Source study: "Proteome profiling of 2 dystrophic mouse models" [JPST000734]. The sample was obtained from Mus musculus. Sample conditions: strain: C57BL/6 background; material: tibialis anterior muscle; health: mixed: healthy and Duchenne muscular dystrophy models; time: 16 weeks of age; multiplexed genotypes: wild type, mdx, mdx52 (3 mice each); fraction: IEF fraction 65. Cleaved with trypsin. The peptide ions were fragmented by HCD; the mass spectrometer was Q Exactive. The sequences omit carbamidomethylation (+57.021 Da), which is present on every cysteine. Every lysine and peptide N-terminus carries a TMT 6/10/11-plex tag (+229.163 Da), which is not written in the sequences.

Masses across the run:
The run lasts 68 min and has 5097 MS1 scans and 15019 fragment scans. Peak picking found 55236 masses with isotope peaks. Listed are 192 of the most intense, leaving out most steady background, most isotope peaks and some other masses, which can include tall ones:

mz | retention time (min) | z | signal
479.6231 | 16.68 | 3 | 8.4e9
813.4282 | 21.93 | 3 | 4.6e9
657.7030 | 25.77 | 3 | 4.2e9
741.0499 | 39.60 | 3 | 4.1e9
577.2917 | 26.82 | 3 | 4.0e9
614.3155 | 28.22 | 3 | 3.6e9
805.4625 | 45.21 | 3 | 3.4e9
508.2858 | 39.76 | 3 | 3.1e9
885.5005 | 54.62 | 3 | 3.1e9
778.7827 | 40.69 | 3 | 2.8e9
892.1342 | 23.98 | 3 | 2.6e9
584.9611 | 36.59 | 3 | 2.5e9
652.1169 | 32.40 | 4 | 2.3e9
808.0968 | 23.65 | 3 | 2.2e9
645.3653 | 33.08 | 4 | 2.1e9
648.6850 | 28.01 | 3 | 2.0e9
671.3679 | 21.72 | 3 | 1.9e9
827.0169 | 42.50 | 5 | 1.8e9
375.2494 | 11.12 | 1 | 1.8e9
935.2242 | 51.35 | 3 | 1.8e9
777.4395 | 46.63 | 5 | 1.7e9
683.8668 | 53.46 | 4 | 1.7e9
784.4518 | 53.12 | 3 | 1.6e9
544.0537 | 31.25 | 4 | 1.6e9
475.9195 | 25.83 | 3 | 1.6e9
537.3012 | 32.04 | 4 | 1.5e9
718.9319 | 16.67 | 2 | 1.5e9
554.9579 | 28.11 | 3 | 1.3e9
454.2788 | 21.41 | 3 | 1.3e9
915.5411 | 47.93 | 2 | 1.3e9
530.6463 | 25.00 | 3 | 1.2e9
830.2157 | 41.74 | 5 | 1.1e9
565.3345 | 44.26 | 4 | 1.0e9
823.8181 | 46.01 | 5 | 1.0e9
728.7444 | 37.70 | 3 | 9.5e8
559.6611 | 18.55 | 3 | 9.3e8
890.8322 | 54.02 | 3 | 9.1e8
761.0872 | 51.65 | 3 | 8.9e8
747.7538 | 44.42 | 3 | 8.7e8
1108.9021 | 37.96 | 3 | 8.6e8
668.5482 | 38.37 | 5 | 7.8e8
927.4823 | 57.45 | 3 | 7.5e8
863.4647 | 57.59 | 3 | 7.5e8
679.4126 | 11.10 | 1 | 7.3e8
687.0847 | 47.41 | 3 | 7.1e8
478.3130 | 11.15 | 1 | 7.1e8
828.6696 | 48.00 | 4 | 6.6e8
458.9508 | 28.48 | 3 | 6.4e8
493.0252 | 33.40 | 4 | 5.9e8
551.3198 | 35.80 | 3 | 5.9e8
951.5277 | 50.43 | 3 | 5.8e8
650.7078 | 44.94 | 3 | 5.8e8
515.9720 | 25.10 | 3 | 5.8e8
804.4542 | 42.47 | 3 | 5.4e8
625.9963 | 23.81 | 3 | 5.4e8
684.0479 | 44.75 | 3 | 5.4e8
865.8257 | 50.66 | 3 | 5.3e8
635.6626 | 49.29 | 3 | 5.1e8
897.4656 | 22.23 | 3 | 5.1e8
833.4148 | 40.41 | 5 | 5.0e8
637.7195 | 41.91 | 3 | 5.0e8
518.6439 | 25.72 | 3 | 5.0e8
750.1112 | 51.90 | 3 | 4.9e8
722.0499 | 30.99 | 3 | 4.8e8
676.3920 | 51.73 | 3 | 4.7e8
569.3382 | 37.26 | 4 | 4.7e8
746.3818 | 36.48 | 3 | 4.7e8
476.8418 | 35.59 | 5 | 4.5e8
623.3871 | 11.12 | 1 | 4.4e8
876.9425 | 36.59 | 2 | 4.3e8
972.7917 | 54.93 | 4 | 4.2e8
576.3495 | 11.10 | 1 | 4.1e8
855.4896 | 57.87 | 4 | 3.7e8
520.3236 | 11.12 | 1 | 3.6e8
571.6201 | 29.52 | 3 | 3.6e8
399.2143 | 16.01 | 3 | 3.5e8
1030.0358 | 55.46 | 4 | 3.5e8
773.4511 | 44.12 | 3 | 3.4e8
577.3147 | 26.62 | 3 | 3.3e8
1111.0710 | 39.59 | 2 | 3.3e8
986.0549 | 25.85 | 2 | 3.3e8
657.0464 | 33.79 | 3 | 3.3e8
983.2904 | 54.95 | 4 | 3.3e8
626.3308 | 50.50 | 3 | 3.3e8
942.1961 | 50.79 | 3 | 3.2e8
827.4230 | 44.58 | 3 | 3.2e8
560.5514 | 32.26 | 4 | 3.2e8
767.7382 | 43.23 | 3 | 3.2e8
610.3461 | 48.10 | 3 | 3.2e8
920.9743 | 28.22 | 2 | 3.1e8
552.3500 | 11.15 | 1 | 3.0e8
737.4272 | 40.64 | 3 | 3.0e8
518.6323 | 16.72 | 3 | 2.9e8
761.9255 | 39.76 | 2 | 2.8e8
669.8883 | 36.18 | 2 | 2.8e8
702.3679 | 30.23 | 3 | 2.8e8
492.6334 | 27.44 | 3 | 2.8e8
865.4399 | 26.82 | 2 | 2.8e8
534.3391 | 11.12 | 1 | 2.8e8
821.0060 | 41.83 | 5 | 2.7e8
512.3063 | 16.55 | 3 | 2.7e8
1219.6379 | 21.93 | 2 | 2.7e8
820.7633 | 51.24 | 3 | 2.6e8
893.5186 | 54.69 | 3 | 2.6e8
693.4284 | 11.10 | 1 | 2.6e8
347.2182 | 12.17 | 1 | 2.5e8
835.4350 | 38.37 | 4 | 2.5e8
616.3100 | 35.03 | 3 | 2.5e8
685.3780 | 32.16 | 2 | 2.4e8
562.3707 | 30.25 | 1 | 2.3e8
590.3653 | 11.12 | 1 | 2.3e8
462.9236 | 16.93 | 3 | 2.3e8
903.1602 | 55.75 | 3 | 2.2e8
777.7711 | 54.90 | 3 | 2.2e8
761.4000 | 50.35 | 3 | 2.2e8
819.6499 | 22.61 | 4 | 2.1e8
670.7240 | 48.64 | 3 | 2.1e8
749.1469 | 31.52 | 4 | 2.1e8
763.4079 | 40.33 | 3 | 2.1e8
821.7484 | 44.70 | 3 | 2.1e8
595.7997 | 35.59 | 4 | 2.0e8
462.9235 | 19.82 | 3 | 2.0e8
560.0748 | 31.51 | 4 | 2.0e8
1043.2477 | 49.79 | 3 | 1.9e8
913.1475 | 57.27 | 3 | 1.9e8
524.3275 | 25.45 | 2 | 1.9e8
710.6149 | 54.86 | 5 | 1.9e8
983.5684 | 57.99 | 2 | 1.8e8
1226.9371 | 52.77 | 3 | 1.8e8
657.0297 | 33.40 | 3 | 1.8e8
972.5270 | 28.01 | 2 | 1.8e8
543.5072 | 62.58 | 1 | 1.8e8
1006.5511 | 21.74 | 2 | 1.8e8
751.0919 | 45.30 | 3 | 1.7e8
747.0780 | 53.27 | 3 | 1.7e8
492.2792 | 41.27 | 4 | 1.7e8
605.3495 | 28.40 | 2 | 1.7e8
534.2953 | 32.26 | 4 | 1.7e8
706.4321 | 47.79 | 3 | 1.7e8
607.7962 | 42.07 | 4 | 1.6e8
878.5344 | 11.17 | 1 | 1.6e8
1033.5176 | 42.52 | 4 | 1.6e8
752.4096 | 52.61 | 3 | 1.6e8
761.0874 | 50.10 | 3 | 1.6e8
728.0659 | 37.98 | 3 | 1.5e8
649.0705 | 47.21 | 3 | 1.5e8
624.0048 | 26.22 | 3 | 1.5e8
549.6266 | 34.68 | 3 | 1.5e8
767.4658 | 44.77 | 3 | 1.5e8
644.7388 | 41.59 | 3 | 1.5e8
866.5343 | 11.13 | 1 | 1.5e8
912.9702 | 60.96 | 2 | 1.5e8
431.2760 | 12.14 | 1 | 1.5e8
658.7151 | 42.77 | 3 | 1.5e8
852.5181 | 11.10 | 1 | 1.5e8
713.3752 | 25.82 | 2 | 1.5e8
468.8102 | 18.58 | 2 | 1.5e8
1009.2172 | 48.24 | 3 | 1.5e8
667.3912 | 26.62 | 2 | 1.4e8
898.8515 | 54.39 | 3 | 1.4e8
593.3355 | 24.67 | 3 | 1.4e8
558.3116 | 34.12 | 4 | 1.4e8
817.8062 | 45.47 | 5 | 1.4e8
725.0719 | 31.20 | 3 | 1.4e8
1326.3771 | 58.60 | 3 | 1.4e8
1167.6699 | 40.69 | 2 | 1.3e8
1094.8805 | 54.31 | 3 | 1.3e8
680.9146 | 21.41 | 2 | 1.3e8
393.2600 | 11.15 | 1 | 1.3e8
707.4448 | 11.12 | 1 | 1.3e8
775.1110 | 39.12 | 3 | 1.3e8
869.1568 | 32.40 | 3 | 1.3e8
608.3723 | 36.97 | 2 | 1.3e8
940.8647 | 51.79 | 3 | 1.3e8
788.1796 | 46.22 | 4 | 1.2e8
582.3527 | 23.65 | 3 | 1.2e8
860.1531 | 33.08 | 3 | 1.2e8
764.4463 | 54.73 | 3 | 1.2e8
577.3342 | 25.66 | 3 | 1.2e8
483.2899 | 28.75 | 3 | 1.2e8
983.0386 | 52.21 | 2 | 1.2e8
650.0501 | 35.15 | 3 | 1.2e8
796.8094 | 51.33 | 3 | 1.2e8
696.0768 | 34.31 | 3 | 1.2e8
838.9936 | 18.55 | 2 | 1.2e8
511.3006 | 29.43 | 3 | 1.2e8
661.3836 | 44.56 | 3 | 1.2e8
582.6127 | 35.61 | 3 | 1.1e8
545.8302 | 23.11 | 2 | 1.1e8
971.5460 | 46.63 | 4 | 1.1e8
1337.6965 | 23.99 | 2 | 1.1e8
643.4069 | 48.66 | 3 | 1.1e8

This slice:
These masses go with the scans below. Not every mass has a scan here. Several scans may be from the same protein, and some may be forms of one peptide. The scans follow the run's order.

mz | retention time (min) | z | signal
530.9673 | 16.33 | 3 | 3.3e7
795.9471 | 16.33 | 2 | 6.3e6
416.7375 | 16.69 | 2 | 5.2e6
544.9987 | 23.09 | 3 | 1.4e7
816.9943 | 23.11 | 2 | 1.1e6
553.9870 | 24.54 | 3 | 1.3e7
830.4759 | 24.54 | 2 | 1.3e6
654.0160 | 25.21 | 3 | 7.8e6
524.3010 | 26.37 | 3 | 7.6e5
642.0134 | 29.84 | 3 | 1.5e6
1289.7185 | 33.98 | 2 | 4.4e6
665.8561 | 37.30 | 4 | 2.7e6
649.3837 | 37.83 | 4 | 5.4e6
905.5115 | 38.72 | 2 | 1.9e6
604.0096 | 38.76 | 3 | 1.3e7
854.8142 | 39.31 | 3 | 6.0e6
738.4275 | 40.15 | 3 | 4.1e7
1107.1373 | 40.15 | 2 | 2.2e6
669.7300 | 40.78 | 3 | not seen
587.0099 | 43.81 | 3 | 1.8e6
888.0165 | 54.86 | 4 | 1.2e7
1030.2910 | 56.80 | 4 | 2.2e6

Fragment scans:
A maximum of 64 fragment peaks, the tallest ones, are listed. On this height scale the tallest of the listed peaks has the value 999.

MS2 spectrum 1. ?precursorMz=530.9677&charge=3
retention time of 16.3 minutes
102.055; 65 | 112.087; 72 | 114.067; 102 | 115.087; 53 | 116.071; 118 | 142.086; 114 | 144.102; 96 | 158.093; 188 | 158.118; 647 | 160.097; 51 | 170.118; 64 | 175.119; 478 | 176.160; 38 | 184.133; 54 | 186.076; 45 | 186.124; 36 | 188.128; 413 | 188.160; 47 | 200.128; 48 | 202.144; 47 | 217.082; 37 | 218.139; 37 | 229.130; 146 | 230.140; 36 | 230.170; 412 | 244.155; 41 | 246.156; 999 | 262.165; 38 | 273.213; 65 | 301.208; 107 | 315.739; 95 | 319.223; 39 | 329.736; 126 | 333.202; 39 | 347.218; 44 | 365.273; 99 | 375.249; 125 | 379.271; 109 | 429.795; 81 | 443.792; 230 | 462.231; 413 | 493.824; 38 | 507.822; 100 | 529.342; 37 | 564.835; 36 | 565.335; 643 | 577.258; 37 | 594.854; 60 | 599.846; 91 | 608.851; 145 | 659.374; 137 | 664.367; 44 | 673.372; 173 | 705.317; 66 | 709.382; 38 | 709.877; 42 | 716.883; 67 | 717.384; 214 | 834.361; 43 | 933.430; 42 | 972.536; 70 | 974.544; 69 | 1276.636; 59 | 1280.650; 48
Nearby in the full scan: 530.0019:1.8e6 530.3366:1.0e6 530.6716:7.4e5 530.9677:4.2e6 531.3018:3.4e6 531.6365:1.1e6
Interpreted peaks:
175.119 → y1
246.156 → y2
462.231 → y4
577.258 → y5
705.317 → y6
834.361 → y7
933.430 → y8
301.208 → b1
329.736 → b2++
379.271 → b3++
443.792 → b4++
507.822 → b5++
565.335 → b6++
608.851 → b7++
673.372 → b8++
158.093 → y1-NH3
229.130 → y2-NH3
599.846 → b7-H2O++
664.367 → b8-H2O++
273.213 → a1
217.082 → internal SE
102.055 → Imm-E
112.087 → Imm-R-NH3
230.170 → whole tag
What it could be:
#1 AKVEQDSEAR (firm)
From: Serine beta-lactamase-like protein LACTB, mitochondrial (Lactb, Q9EP89)

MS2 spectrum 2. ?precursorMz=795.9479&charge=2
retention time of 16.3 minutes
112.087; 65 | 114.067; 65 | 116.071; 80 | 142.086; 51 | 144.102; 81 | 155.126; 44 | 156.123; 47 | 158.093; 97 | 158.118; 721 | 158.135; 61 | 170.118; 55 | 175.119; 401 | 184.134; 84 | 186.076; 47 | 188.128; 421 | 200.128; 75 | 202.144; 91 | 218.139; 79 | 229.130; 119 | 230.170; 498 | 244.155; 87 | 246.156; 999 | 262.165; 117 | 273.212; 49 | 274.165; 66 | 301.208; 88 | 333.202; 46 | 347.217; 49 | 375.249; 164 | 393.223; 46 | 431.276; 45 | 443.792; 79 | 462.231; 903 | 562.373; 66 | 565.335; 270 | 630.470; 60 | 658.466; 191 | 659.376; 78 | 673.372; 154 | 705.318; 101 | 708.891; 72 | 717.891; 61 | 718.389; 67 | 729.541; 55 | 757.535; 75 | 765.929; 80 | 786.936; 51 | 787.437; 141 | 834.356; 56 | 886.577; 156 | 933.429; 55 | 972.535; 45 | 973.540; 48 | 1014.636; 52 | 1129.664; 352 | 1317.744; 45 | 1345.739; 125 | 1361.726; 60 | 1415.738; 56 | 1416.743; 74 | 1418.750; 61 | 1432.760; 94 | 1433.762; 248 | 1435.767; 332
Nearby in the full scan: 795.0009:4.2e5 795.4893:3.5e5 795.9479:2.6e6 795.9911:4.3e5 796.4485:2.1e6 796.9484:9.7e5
Same neutral mass as scan 1, at another charge and at about the same time. Shared peaks include that scan's b6++, b8++, y1, y2, y4, y6, y7 and y8.
Interpreted peaks:
175.119 → y1
246.156 → y2
462.231 → y4
705.318 → y6
834.356 → y7
933.429 → y8
301.208 → b1
658.466 → b2
757.535 → b3
886.577 → b4
1014.636 → b5
1129.664 → b6
565.335 → b6++
1345.739 → b8
673.372 → b8++
708.891 → b9++
158.093 → y1-NH3
229.130 → y2-NH3
273.212 → a1
630.470 → a2
729.541 → a3
1317.744 → a8
786.936 → p-H2O++
787.437 → p-NH3++
112.087 → Imm-R-NH3
230.170 → whole tag
What it could be:
#1 AKVEQDSEAR (firm)
From: Serine beta-lactamase-like protein LACTB, mitochondrial (Lactb, Q9EP89)

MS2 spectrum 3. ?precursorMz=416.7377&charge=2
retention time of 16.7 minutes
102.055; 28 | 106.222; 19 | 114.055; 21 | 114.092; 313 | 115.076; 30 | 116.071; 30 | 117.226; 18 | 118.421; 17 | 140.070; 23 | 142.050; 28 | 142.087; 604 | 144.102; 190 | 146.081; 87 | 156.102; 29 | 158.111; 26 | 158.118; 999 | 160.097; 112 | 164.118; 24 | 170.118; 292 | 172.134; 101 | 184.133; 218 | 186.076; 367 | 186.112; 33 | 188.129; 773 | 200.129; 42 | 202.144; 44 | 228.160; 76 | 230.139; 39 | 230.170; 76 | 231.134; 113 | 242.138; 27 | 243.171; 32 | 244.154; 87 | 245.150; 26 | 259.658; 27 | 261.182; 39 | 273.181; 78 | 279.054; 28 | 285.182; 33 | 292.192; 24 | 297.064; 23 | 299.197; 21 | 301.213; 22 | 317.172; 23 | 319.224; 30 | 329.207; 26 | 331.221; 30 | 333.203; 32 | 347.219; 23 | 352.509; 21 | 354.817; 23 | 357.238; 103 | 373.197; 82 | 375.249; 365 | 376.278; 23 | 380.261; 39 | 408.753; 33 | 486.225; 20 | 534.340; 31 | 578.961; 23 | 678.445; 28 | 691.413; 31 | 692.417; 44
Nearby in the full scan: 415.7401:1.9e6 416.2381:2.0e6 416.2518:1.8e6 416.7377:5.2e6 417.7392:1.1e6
Interpreted peaks: no ion series assigned
What it could be: unassigned

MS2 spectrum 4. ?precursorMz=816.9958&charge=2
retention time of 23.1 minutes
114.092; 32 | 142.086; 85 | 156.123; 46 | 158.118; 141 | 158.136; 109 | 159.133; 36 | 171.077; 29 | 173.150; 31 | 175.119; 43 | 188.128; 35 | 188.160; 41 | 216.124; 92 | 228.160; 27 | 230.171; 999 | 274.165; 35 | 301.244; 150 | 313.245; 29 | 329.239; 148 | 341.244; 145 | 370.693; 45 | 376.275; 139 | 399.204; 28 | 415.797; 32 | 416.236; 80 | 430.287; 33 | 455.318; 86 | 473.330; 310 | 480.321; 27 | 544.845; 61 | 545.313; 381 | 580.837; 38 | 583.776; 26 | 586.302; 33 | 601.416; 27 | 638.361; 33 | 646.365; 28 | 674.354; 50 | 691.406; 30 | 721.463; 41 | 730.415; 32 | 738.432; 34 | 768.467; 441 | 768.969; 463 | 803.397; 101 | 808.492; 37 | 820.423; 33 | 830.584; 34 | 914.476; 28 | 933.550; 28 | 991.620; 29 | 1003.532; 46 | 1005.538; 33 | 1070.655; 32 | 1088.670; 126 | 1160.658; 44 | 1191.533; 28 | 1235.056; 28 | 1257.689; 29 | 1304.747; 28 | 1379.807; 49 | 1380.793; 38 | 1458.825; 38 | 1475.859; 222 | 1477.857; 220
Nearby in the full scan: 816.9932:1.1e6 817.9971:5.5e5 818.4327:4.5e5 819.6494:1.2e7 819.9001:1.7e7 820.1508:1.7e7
Interpreted peaks:
376.275 → y1
473.330 → y2
830.584 → y3
480.321 → y4++
1088.670 → y5
544.845 → y5++
1304.747 → y7
329.239 → b1
430.287 → b2
545.313 → b3
674.354 → b4
803.397 → b5
1160.658 → b6
580.837 → b6++
455.318 → y2-H2O
1070.655 → y5-H2O
301.244 → a1
646.365 → a4
230.171 → whole tag
What it could be:
#1 VTDEEKPK (firm)
From: E3 ubiquitin-protein ligase UBR4 (Ubr4, A2AN08)

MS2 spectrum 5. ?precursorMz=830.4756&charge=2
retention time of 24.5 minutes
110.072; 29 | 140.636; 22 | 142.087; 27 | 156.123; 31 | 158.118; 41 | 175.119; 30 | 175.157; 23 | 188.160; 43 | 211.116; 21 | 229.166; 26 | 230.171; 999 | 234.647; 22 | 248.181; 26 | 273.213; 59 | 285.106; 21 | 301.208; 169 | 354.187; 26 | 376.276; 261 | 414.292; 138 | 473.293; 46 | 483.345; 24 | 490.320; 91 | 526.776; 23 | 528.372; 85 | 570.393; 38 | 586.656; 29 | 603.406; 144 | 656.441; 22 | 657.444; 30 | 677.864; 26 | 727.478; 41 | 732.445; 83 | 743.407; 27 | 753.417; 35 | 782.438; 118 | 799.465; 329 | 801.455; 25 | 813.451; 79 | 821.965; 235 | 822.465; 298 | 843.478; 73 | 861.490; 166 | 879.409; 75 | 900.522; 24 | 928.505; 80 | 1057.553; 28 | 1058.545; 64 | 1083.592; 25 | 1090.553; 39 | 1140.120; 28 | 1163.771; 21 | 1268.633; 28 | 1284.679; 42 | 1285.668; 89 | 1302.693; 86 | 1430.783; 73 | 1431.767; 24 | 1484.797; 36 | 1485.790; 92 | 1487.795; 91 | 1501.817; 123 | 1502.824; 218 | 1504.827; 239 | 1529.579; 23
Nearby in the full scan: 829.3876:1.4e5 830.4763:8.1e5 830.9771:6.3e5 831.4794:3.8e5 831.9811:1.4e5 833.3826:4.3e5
Interpreted peaks:
376.276 → y1
490.320 → y2
603.406 → y3
732.445 → y4
861.490 → y5
1090.553 → y7
301.208 → b1
414.292 → b2
570.393 → b3
799.465 → b5
928.505 → b6
1057.553 → b7
1284.679 → b9
473.293 → y2-NH3
843.478 → y5-H2O
782.438 → b5-NH3
273.213 → a1
821.965 → p-NH3++
230.171 → whole tag
822.465 → p-NH3++ 13C
What it could be:
#1 AIRNDEELNK (firm)
From: Histone H2A type 1-B (H2ac4, C0HKE1) (or a close relative)

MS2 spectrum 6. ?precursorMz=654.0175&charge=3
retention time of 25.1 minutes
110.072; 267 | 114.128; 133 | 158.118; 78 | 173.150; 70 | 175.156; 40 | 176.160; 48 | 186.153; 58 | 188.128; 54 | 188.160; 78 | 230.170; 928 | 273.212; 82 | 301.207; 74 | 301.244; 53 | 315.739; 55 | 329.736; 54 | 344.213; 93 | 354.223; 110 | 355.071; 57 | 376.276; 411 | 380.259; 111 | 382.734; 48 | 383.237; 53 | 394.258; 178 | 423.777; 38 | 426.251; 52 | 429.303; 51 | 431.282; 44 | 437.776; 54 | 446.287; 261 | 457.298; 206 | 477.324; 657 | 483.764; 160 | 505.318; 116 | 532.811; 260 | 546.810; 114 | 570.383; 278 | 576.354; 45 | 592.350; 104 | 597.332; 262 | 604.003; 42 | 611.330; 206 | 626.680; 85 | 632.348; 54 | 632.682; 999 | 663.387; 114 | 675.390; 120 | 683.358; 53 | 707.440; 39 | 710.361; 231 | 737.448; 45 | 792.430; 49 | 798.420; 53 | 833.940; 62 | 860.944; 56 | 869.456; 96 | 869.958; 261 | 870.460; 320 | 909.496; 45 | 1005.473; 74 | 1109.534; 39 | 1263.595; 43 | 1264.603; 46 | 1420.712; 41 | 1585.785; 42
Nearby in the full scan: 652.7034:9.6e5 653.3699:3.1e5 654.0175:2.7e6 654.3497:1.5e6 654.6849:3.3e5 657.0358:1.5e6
Interpreted peaks:
376.276 → y1
477.324 → y2
592.350 → y3
301.207 → b1
329.736 → b2++
394.258 → b3++
437.776 → b4++
546.810 → b5++
611.330 → b6++
675.390 → y4-CH4SO
1109.534 → y7-CH4SO
273.212 → a1
632.682 → p-CH4SO+++
230.170 → whole tag
What it could be:
#1 AKESW[Dioxidation]EM[Oxidation]DTK (good)
From: Peptidyl-prolyl cis-trans isomerase FKBP5 (Fkbp5, Q64378)

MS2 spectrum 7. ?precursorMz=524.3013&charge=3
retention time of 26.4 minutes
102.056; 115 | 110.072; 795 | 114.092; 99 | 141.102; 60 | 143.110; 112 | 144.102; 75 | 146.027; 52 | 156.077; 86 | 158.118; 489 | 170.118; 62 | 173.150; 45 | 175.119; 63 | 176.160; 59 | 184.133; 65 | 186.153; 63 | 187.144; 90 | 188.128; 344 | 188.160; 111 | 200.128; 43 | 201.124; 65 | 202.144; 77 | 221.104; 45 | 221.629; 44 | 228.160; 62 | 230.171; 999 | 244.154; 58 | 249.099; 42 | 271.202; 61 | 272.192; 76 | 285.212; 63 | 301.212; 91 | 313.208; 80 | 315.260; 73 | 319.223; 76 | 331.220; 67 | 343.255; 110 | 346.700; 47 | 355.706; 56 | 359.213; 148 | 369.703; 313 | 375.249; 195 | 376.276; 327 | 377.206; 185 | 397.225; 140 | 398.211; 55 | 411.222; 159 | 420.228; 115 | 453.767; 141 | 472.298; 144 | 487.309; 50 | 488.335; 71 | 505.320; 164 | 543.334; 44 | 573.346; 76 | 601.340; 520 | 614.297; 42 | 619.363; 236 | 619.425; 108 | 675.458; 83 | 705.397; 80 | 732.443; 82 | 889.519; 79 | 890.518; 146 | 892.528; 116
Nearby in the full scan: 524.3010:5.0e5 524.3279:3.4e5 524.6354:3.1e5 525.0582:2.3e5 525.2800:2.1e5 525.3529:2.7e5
Interpreted peaks: no ion series assigned
What it could be: unidentified

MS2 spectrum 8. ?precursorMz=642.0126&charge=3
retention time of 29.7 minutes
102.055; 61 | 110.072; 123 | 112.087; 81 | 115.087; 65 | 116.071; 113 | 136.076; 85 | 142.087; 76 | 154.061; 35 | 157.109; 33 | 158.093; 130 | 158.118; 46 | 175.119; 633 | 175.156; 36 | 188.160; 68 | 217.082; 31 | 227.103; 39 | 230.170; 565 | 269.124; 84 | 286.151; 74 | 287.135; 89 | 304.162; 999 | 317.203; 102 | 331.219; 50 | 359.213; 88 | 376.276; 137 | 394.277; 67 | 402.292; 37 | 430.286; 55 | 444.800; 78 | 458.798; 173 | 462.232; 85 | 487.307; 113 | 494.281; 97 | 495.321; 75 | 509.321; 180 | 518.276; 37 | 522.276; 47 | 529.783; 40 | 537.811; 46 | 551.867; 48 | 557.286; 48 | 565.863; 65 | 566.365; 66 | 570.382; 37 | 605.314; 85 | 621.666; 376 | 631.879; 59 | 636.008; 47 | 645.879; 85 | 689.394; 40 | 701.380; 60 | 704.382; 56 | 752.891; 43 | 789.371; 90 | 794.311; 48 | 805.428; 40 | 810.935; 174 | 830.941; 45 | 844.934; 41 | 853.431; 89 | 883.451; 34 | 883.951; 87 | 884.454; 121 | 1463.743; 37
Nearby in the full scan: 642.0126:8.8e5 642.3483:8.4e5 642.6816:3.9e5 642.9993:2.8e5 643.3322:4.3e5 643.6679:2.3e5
Interpreted peaks:
175.119 → y1
304.162 → y2
794.311 → y6
317.203 → b1
430.286 → b2
394.277 → b3++
458.798 → b4++
509.321 → b5++
565.863 → b6++
645.879 → b7++
689.394 → b8++
810.935 → b10++
157.109 → y1-H2O
158.093 → y1-NH3
286.151 → y2-H2O
287.135 → y2-NH3
402.292 → a2
636.008 → p-H2O+++
487.307 → internal KE
102.055 → Imm-E
112.087 → Imm-R-NH3
230.170 → whole tag
566.365 → b6++ 13C
What it could be:
#1 SIKETICSQDER (firm)
From: Coronin-1C (Coro1c, Q9WUM4)

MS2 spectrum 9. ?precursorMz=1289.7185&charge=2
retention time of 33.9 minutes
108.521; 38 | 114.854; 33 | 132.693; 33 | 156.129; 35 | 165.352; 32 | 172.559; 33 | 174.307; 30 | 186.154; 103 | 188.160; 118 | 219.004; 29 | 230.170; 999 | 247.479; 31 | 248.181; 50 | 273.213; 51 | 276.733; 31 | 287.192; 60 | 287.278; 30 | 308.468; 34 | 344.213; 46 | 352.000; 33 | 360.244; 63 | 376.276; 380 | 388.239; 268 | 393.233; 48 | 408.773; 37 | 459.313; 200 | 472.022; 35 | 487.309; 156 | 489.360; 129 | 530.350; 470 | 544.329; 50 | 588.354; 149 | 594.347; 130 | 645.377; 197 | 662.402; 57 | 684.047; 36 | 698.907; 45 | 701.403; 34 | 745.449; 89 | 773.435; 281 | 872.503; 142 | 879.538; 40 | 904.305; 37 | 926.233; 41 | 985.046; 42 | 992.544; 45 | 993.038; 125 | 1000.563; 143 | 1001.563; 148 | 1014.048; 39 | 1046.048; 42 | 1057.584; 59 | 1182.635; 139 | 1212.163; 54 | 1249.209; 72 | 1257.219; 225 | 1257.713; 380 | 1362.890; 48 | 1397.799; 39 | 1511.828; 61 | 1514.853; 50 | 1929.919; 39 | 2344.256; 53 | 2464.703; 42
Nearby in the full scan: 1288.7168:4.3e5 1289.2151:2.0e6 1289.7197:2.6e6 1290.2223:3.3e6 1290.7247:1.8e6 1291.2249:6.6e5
Interpreted peaks:
376.276 → y1
594.347 → y3
287.192 → b1
388.239 → b2
487.309 → b3
588.354 → b4
645.377 → b5
773.435 → b6
872.503 → b7
1000.563 → b8
1057.584 → b9
992.544 → b15++
530.350 → y3-CH4SO
360.244 → a2
459.313 → a3
1257.219 → p-CH4SO++
701.403 → internal EKVD
230.170 → whole tag
993.038 → b15++ 13C
1001.563 → b8 13C
1257.713 → p-CH4SO++ 13C
What it could be:
#1 GTVTGQVQGPEEKVDAM[Oxidation]K isolated at M+1 (firm)
From: Acylphosphatase-2 (Acyp2, P56375)

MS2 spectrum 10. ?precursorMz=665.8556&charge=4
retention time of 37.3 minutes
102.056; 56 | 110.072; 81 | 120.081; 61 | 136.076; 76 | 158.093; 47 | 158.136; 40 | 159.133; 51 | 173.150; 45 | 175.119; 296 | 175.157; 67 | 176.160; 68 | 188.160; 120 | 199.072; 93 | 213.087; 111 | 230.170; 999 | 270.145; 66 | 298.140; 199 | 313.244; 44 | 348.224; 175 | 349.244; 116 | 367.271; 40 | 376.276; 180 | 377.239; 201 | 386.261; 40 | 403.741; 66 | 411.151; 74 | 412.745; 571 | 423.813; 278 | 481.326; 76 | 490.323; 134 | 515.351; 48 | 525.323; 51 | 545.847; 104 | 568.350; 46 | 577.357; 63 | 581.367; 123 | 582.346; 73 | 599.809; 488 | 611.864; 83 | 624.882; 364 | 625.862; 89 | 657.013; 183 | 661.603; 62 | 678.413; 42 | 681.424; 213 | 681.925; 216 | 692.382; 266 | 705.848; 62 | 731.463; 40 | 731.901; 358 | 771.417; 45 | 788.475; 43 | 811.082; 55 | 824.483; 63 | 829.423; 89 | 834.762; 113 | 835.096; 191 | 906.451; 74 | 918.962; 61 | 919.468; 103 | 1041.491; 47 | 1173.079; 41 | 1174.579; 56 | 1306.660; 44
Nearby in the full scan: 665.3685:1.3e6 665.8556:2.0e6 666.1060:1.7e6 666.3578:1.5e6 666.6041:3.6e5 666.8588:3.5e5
Interpreted peaks:
175.119 → y1
348.224 → y3++
824.483 → y4
412.745 → y4++
599.809 → y7++
705.848 → y9++
657.013 → y12+++
377.239 → b1
490.323 → b2
577.357 → b3
692.382 → b4
525.323 → b5++
582.346 → b6++
625.862 → b7++
731.901 → b9++
918.962 → b12++
158.093 → y1-NH3
515.351 → y2-NH3
678.413 → y3-NH3
403.741 → y4-H2O++
349.244 → a1
661.603 → p-NH3++++
213.087 → internal PD
102.056 → Imm-E
120.081 → Imm-F
136.076 → Imm-Y
230.170 → whole tag
919.468 → b12++ 13C
What it could be:
#1 FLSDKNSPDVCDEYKR (firm)
From: Ankyrin repeat domain-containing protein 1 (Ankrd1, Q9CR42)

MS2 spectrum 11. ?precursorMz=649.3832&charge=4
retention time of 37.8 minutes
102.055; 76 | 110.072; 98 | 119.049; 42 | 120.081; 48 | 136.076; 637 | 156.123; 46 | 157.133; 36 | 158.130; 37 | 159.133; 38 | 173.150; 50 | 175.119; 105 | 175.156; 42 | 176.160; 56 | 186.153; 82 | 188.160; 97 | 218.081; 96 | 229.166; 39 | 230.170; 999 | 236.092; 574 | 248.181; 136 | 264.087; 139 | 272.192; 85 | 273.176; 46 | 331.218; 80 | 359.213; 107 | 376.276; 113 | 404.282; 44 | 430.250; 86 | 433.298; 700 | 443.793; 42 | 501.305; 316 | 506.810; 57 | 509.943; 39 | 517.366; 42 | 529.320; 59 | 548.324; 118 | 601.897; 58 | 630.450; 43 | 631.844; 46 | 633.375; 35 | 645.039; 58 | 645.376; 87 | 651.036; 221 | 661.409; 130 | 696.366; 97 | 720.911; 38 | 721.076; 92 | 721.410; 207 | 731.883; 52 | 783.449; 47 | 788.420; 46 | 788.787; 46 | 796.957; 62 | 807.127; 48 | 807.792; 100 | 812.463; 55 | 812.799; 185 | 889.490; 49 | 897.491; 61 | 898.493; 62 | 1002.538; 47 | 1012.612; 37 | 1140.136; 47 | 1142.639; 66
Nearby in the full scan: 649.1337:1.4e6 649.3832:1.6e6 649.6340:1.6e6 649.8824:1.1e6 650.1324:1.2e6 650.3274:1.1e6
Interpreted peaks:
376.276 → y1
433.298 → y2
548.324 → y3
661.409 → y4
601.897 → y7++
796.957 → y10++
359.213 → b1
430.250 → b2
529.320 → b3
443.793 → b4++
501.305 → b5++
631.844 → b7++
696.366 → b8++
731.883 → b9++
788.420 → b10++
645.039 → b11+++
721.076 → b13+++
331.218 → a1
102.055 → Imm-E
230.170 → whole tag
645.376 → b11+++ 13C
721.410 → b13+++ 13C
What it could be:
#1 EAVKDCTEALKLDGK isolated at M+1 (firm)
From: Mitochondrial import receptor subunit TOM34 (Tomm34, Q9CYG7)

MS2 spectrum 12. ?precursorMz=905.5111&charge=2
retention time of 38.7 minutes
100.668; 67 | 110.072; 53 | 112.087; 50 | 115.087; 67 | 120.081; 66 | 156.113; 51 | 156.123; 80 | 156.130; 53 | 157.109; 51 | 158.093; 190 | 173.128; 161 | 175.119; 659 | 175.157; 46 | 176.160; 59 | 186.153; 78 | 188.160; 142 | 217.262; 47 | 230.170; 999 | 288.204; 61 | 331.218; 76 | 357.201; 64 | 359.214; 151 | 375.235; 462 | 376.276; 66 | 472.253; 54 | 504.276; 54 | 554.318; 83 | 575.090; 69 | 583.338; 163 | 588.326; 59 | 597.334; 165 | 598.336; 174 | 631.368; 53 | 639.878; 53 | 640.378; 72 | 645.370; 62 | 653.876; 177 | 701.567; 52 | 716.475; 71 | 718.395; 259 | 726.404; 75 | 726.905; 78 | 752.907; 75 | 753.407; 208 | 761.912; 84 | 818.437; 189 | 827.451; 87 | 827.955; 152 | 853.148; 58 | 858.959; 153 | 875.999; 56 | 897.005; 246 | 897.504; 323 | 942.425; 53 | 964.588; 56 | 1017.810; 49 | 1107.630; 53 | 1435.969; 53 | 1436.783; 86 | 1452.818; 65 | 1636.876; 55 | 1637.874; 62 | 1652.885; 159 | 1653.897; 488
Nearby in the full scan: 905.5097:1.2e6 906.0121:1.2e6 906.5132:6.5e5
Interpreted peaks:
175.119 → y1
288.204 → y2
375.235 → y3
504.276 → y4
818.437 → y7
726.404 → y10++
359.214 → b1
716.475 → b2
597.334 → b6++
653.876 → b7++
718.395 → b8++
761.912 → b9++
157.109 → y1-H2O
158.093 → y1-NH3
588.326 → b6-H2O++
752.907 → b9-H2O++
753.407 → b9-NH3++
331.218 → a1
897.005 → p-NH3++
112.087 → Imm-R-NH3
120.081 → Imm-F
230.170 → whole tag
726.905 → y10++ 13C
897.504 → p-NH3++ 13C
What it could be:
#1 EKFENSIESLR (firm)
From: Serine beta-lactamase-like protein LACTB, mitochondrial (Lactb, Q9EP89)

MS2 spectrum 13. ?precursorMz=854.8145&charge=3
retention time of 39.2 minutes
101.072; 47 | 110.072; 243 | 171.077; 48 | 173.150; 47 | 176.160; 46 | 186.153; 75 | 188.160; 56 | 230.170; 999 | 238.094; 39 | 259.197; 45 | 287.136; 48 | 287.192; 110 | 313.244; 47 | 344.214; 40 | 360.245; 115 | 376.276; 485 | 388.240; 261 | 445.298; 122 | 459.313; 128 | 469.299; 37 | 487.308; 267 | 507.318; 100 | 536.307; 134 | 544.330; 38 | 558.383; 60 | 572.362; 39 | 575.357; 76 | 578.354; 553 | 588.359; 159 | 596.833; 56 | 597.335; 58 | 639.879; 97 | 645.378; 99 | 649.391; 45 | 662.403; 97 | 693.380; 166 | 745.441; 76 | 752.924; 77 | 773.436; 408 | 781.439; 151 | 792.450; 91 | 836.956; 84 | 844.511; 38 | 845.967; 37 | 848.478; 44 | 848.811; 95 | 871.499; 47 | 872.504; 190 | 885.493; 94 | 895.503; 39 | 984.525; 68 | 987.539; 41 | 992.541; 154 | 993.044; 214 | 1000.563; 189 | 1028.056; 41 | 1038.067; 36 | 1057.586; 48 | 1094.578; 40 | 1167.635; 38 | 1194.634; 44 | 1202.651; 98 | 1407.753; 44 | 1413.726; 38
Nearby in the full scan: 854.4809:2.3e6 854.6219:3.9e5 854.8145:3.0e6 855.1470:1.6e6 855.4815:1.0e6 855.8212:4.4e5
Interpreted peaks:
376.276 → y1
507.318 → y2
578.354 → y3
693.380 → y4
792.450 → y5
575.357 → y6++
639.879 → y7++
752.924 → y9++
781.439 → y10++
987.539 → y14++
1038.067 → y15++
287.192 → b1
388.240 → b2
487.308 → b3
588.359 → b4
645.378 → b5
773.436 → b6
872.504 → b7
1000.563 → b8
1057.586 → b9
885.493 → b13++
992.541 → b15++
1028.056 → b16++
836.956 → y11-NH3++
469.299 → b3-H2O
259.197 → a1
360.245 → a2
459.313 → a3
745.441 → a6
844.511 → a7
848.478 → p-H2O+++
848.811 → p-NH3+++
287.136 → internal TGQ
572.362 → internal KVD
101.072 → Imm-Q
230.170 → whole tag
993.044 → b15++ 13C
What it could be:
#1 GTVTGQVQGPEEKVDAMK isolated at M+1 (firm)
From: Acylphosphatase-2 (Acyp2, P56375)

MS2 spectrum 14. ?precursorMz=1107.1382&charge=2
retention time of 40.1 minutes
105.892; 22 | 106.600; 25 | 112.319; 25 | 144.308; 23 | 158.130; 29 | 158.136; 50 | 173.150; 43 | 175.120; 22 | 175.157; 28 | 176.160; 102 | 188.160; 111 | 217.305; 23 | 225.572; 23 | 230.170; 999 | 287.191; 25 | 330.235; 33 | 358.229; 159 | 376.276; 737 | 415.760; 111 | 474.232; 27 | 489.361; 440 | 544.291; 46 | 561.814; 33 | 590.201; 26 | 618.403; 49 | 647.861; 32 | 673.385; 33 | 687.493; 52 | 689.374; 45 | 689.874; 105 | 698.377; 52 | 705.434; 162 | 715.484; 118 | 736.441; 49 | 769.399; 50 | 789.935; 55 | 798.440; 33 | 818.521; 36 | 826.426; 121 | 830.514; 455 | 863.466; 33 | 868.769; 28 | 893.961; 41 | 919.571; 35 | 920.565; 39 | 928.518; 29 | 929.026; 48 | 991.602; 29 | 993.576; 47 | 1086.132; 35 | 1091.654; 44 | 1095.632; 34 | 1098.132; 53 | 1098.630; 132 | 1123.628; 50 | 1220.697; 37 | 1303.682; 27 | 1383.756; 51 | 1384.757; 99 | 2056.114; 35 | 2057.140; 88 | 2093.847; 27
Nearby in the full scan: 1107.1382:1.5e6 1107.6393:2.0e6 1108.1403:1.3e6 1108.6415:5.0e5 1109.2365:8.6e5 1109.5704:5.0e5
Interpreted peaks:
376.276 → y1
489.361 → y2
618.403 → y3
705.434 → y4
818.521 → y5
919.571 → y6
1091.654 → y8
1220.697 → y9
1383.756 → y10
928.518 → y12++
358.229 → b1
715.484 → b2
830.514 → b3
993.576 → b4
647.861 → b7++
698.377 → b8++
798.440 → b10++
689.374 → b8-H2O++
689.874 → b8-NH3++
789.935 → b10-NH3++
330.235 → a1
687.493 → a2
1098.132 → p-H2O++
1098.630 → p-NH3++
230.170 → whole tag
929.026 → y12++ 13C
What it could be:
#1 QKDYETATLSEIK (firm)
From: Alpha-actinin-1 (Actn1, Q7TPR4)

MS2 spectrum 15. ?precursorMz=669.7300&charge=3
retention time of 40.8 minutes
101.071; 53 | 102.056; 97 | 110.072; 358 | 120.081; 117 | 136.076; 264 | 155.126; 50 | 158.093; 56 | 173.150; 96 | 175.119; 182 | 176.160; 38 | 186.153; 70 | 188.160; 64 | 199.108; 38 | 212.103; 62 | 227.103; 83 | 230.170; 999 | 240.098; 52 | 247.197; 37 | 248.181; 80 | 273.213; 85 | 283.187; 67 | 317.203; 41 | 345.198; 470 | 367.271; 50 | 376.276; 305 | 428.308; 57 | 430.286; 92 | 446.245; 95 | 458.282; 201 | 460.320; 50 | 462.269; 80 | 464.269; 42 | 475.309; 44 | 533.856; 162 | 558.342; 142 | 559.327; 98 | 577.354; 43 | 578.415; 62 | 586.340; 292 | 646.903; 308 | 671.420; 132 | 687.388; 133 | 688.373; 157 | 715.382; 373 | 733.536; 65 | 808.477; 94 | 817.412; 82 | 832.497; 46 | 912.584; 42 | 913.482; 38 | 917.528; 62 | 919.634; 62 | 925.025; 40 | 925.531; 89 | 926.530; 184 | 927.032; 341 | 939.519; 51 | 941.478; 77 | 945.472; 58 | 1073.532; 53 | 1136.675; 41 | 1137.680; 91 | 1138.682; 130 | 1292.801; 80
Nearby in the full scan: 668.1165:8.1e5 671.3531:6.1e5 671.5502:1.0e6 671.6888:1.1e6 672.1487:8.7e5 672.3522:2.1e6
Interpreted peaks:
376.276 → y1
733.536 → y2
367.271 → y2++
919.634 → y4
460.320 → y4++
533.856 → y5++
1292.801 → y7
646.903 → y7++
345.198 → b1
458.282 → b2
586.340 → b3
715.382 → b4
941.478 → b6
317.203 → a1
430.286 → a2
558.342 → a3
687.388 → a4
913.482 → a6
917.528 → internal PEFSVK
101.071 → Imm-Q
102.056 → Imm-E
120.081 → Imm-F
230.170 → whole tag
What it could be:
#1 DLQEPEFSVKK (firm)
From: Histamine N-methyltransferase (Hnmt, Q91VF2)

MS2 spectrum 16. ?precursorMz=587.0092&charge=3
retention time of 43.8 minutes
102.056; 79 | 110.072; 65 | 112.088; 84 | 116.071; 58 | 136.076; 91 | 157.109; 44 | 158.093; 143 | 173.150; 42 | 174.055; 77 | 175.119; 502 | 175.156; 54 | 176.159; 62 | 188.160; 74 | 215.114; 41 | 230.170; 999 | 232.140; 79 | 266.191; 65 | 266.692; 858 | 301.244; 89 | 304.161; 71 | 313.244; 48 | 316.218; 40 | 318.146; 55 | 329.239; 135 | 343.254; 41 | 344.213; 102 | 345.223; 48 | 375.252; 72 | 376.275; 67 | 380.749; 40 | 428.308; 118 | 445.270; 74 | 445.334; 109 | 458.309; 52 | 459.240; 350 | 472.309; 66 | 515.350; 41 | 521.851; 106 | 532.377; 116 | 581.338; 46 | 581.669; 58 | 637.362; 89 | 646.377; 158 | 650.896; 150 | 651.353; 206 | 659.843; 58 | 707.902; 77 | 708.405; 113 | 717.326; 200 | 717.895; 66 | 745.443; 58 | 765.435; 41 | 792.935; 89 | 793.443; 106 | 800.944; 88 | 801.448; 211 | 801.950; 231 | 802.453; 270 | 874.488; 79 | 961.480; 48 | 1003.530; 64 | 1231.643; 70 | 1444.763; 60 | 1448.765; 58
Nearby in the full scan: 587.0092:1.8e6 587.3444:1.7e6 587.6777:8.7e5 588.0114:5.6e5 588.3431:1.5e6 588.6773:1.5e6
Interpreted peaks:
175.119 → y1
232.140 → y2
345.223 → y3
458.309 → y4
521.851 → y7++
650.896 → y9++
708.405 → y10++
344.213 → b1
459.240 → b2
717.326 → b4
651.353 → b7++
707.902 → b8++
157.109 → y1-H2O
158.093 → y1-NH3
215.114 → y2-NH3
316.218 → a1
581.338 → p-NH3+++
102.056 → Imm-E
112.088 → Imm-R-NH3
230.170 → whole tag
581.669 → p-NH3+++ 13C
What it could be:
#1 NDEELNKLLGR (firm)
From: Histone H2A type 1-B (H2ac4, C0HKE1) (or a close relative)

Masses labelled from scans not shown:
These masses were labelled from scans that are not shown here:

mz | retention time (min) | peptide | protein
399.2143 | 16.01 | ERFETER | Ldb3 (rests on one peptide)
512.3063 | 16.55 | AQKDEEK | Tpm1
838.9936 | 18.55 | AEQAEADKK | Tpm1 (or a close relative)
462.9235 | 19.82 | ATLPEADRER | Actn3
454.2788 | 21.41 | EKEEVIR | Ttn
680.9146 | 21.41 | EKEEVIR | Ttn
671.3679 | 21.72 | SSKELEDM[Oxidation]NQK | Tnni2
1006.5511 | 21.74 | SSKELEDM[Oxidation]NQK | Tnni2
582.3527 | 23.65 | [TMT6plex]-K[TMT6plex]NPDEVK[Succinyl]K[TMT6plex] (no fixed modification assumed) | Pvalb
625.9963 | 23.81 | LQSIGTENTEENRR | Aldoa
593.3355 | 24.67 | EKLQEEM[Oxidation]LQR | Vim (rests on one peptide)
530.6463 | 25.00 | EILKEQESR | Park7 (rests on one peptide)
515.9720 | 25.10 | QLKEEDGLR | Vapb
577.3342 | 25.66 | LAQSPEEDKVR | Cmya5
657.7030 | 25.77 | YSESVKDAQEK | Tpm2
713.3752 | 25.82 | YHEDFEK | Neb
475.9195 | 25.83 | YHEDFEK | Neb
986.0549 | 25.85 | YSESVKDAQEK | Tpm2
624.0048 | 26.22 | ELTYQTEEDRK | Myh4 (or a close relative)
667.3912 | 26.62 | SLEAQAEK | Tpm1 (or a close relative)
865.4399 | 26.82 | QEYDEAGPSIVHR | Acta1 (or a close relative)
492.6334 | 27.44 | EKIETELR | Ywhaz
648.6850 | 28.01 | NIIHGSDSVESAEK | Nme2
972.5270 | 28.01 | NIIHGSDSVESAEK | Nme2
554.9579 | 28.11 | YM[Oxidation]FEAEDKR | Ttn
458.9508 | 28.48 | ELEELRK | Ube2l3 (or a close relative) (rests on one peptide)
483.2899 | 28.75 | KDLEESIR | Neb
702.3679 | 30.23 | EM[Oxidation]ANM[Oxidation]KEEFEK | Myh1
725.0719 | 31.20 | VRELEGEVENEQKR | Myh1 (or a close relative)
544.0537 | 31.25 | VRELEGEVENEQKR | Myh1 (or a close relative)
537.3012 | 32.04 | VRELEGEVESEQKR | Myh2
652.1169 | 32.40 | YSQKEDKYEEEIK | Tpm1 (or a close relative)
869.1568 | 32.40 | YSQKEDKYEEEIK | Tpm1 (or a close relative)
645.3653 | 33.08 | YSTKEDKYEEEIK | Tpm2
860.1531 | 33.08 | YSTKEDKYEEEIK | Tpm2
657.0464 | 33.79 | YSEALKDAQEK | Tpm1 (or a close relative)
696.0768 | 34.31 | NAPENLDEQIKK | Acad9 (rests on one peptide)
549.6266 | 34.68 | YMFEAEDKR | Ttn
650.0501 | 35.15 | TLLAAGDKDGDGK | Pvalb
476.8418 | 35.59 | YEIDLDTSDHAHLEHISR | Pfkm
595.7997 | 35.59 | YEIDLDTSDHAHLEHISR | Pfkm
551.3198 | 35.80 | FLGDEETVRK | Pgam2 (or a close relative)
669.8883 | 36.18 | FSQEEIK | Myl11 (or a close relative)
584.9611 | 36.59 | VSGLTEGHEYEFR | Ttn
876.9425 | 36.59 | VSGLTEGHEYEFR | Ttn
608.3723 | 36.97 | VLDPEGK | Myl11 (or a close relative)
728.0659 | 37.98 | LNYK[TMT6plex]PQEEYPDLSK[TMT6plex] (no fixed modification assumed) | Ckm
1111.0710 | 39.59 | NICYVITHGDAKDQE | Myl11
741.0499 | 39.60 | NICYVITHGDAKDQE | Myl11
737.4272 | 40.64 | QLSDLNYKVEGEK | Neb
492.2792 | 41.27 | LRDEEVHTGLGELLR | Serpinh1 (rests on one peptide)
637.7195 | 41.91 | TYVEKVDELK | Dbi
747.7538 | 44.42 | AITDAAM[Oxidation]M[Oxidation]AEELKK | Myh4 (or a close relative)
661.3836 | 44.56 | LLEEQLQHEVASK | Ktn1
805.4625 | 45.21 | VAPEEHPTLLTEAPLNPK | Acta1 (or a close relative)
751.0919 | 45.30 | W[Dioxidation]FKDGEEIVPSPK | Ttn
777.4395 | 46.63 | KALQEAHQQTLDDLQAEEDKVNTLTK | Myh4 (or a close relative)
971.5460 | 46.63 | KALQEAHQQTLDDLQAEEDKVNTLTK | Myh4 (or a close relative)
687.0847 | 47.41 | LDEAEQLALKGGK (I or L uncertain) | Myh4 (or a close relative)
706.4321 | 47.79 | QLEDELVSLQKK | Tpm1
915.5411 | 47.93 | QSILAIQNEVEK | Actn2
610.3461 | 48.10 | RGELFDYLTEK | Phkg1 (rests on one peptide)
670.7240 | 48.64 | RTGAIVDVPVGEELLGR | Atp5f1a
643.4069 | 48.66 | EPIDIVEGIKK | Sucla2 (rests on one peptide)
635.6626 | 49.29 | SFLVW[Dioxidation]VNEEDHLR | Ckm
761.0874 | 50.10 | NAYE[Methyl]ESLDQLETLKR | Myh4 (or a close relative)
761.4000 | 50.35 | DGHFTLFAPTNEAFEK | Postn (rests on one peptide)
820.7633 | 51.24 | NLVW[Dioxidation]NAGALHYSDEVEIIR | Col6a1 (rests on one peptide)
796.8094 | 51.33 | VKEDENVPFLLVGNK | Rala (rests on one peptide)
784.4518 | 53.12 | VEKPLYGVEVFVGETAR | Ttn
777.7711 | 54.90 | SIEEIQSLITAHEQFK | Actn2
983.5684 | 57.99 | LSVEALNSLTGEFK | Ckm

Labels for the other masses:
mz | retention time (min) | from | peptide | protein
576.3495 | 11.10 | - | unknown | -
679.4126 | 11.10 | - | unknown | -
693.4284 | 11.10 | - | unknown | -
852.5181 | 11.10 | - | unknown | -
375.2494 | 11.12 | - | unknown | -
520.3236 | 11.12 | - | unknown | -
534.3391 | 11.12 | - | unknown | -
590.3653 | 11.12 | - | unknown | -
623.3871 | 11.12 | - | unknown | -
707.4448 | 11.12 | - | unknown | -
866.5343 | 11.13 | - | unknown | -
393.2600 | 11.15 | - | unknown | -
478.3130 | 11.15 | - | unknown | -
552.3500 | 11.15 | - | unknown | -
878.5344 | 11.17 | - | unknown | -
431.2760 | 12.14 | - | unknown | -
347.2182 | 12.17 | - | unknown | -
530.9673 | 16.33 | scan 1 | AKVEQDSEAR | Lactb
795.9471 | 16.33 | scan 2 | AKVEQDSEAR | Lactb
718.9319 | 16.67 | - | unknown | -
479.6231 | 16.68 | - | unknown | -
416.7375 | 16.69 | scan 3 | unknown | -
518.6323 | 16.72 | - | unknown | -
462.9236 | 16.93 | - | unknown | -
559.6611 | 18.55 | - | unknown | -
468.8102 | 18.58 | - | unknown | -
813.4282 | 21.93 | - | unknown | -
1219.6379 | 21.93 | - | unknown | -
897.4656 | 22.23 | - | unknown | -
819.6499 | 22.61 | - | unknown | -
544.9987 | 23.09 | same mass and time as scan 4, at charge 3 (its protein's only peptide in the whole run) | VTDEEKPK | Ubr4 (rests on one peptide)
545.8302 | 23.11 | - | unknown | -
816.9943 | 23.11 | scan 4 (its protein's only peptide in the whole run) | VTDEEKPK | Ubr4 (rests on one peptide)
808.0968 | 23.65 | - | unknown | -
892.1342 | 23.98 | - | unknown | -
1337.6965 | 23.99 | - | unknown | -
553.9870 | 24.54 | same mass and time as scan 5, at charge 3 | AIRNDEELNK | H2ac4 (or a close relative)
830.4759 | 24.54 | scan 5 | AIRNDEELNK | H2ac4 (or a close relative)
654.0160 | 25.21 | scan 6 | AKESW[Dioxidation]EM[Oxidation]DTK | Fkbp5
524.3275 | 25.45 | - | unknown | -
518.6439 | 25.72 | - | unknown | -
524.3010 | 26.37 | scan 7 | unknown | -
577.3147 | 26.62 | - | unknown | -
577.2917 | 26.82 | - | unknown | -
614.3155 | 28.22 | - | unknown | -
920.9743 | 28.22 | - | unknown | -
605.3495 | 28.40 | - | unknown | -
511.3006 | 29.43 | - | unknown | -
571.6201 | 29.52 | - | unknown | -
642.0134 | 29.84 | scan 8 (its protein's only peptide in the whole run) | SIKETICSQDER | Coro1c (rests on one peptide)
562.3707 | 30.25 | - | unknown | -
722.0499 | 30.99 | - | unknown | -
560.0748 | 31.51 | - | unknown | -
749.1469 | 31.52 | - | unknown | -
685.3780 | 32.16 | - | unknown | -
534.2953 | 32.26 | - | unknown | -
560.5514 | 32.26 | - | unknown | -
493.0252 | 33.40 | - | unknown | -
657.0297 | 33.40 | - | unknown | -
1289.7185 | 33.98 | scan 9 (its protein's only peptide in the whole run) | GTVTGQVQGPEEKVDAM[Oxidation]K isolated at M+1 | Acyp2 (rests on one peptide)
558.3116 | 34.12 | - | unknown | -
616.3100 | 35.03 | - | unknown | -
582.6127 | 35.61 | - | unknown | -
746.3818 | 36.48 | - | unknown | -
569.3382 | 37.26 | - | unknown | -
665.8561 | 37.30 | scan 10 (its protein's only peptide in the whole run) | FLSDKNSPDVCDEYKR | Ankrd1 (rests on one peptide)
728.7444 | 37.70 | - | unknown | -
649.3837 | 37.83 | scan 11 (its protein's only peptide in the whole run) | EAVKDCTEALKLDGK isolated at M+1 | Tomm34 (rests on one peptide)
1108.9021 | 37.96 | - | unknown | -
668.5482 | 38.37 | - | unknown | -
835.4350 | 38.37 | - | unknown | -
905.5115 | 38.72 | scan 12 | EKFENSIESLR | Lactb
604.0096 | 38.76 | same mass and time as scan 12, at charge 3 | EKFENSIESLR | Lactb
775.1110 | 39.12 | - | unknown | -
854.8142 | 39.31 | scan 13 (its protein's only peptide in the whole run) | GTVTGQVQGPEEKVDAMK isolated at M+1 | Acyp2 (rests on one peptide)
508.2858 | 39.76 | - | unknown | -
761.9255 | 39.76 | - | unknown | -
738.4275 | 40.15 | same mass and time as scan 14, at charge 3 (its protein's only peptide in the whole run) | QKDYETATLSEIK | Actn1 (rests on one peptide)
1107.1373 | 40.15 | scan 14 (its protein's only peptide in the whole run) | QKDYETATLSEIK | Actn1 (rests on one peptide)
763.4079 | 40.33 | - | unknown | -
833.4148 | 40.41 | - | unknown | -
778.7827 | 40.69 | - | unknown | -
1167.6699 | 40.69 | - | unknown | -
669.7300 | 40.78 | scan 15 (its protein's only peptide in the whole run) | DLQEPEFSVKK | Hnmt (rests on one peptide)
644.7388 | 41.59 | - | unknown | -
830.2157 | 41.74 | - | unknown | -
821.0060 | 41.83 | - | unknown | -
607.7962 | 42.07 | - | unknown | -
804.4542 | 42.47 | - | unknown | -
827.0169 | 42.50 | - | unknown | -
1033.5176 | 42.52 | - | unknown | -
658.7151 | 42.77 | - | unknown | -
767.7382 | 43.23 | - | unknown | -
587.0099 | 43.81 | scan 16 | NDEELNKLLGR | H2ac4 (or a close relative)
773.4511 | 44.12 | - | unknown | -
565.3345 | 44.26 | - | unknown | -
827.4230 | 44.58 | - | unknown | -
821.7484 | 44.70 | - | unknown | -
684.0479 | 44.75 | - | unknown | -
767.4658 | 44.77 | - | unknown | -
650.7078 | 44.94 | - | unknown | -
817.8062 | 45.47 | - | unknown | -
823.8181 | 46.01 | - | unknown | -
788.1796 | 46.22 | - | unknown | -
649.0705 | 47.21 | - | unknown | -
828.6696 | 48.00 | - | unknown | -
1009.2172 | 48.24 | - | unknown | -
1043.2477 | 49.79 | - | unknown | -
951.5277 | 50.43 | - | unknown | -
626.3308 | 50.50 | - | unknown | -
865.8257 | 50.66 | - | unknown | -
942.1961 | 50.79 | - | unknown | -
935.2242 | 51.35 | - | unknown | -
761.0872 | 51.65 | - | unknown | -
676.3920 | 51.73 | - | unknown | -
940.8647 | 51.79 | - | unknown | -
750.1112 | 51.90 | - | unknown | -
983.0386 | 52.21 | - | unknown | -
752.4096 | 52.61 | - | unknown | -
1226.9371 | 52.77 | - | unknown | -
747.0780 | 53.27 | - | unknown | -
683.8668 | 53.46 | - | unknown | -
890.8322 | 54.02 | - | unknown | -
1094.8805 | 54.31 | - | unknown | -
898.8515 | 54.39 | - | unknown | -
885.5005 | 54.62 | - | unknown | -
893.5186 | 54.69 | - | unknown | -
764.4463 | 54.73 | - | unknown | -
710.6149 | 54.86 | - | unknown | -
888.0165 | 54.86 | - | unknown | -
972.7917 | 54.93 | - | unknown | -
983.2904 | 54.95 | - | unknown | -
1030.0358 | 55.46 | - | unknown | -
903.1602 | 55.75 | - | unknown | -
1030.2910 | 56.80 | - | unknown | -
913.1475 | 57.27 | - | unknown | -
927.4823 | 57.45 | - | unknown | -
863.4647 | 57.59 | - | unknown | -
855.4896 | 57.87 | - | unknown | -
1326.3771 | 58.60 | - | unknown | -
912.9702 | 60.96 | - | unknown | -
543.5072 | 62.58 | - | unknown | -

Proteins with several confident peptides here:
- Scans 1, 2 and 12: 2 peptides of Serine beta-lactamase-like protein LACTB, mitochondrial (Lactb, Q9EP89). These scans cover residues 269-278 and 300-310 of its 551 residues.
- Scans 5 and 16: 2 peptides of Histone H2A type 1-B (H2ac4, C0HKE1). These scans cover residues 87-100 of its 130 residues. Each could also come from a close relative.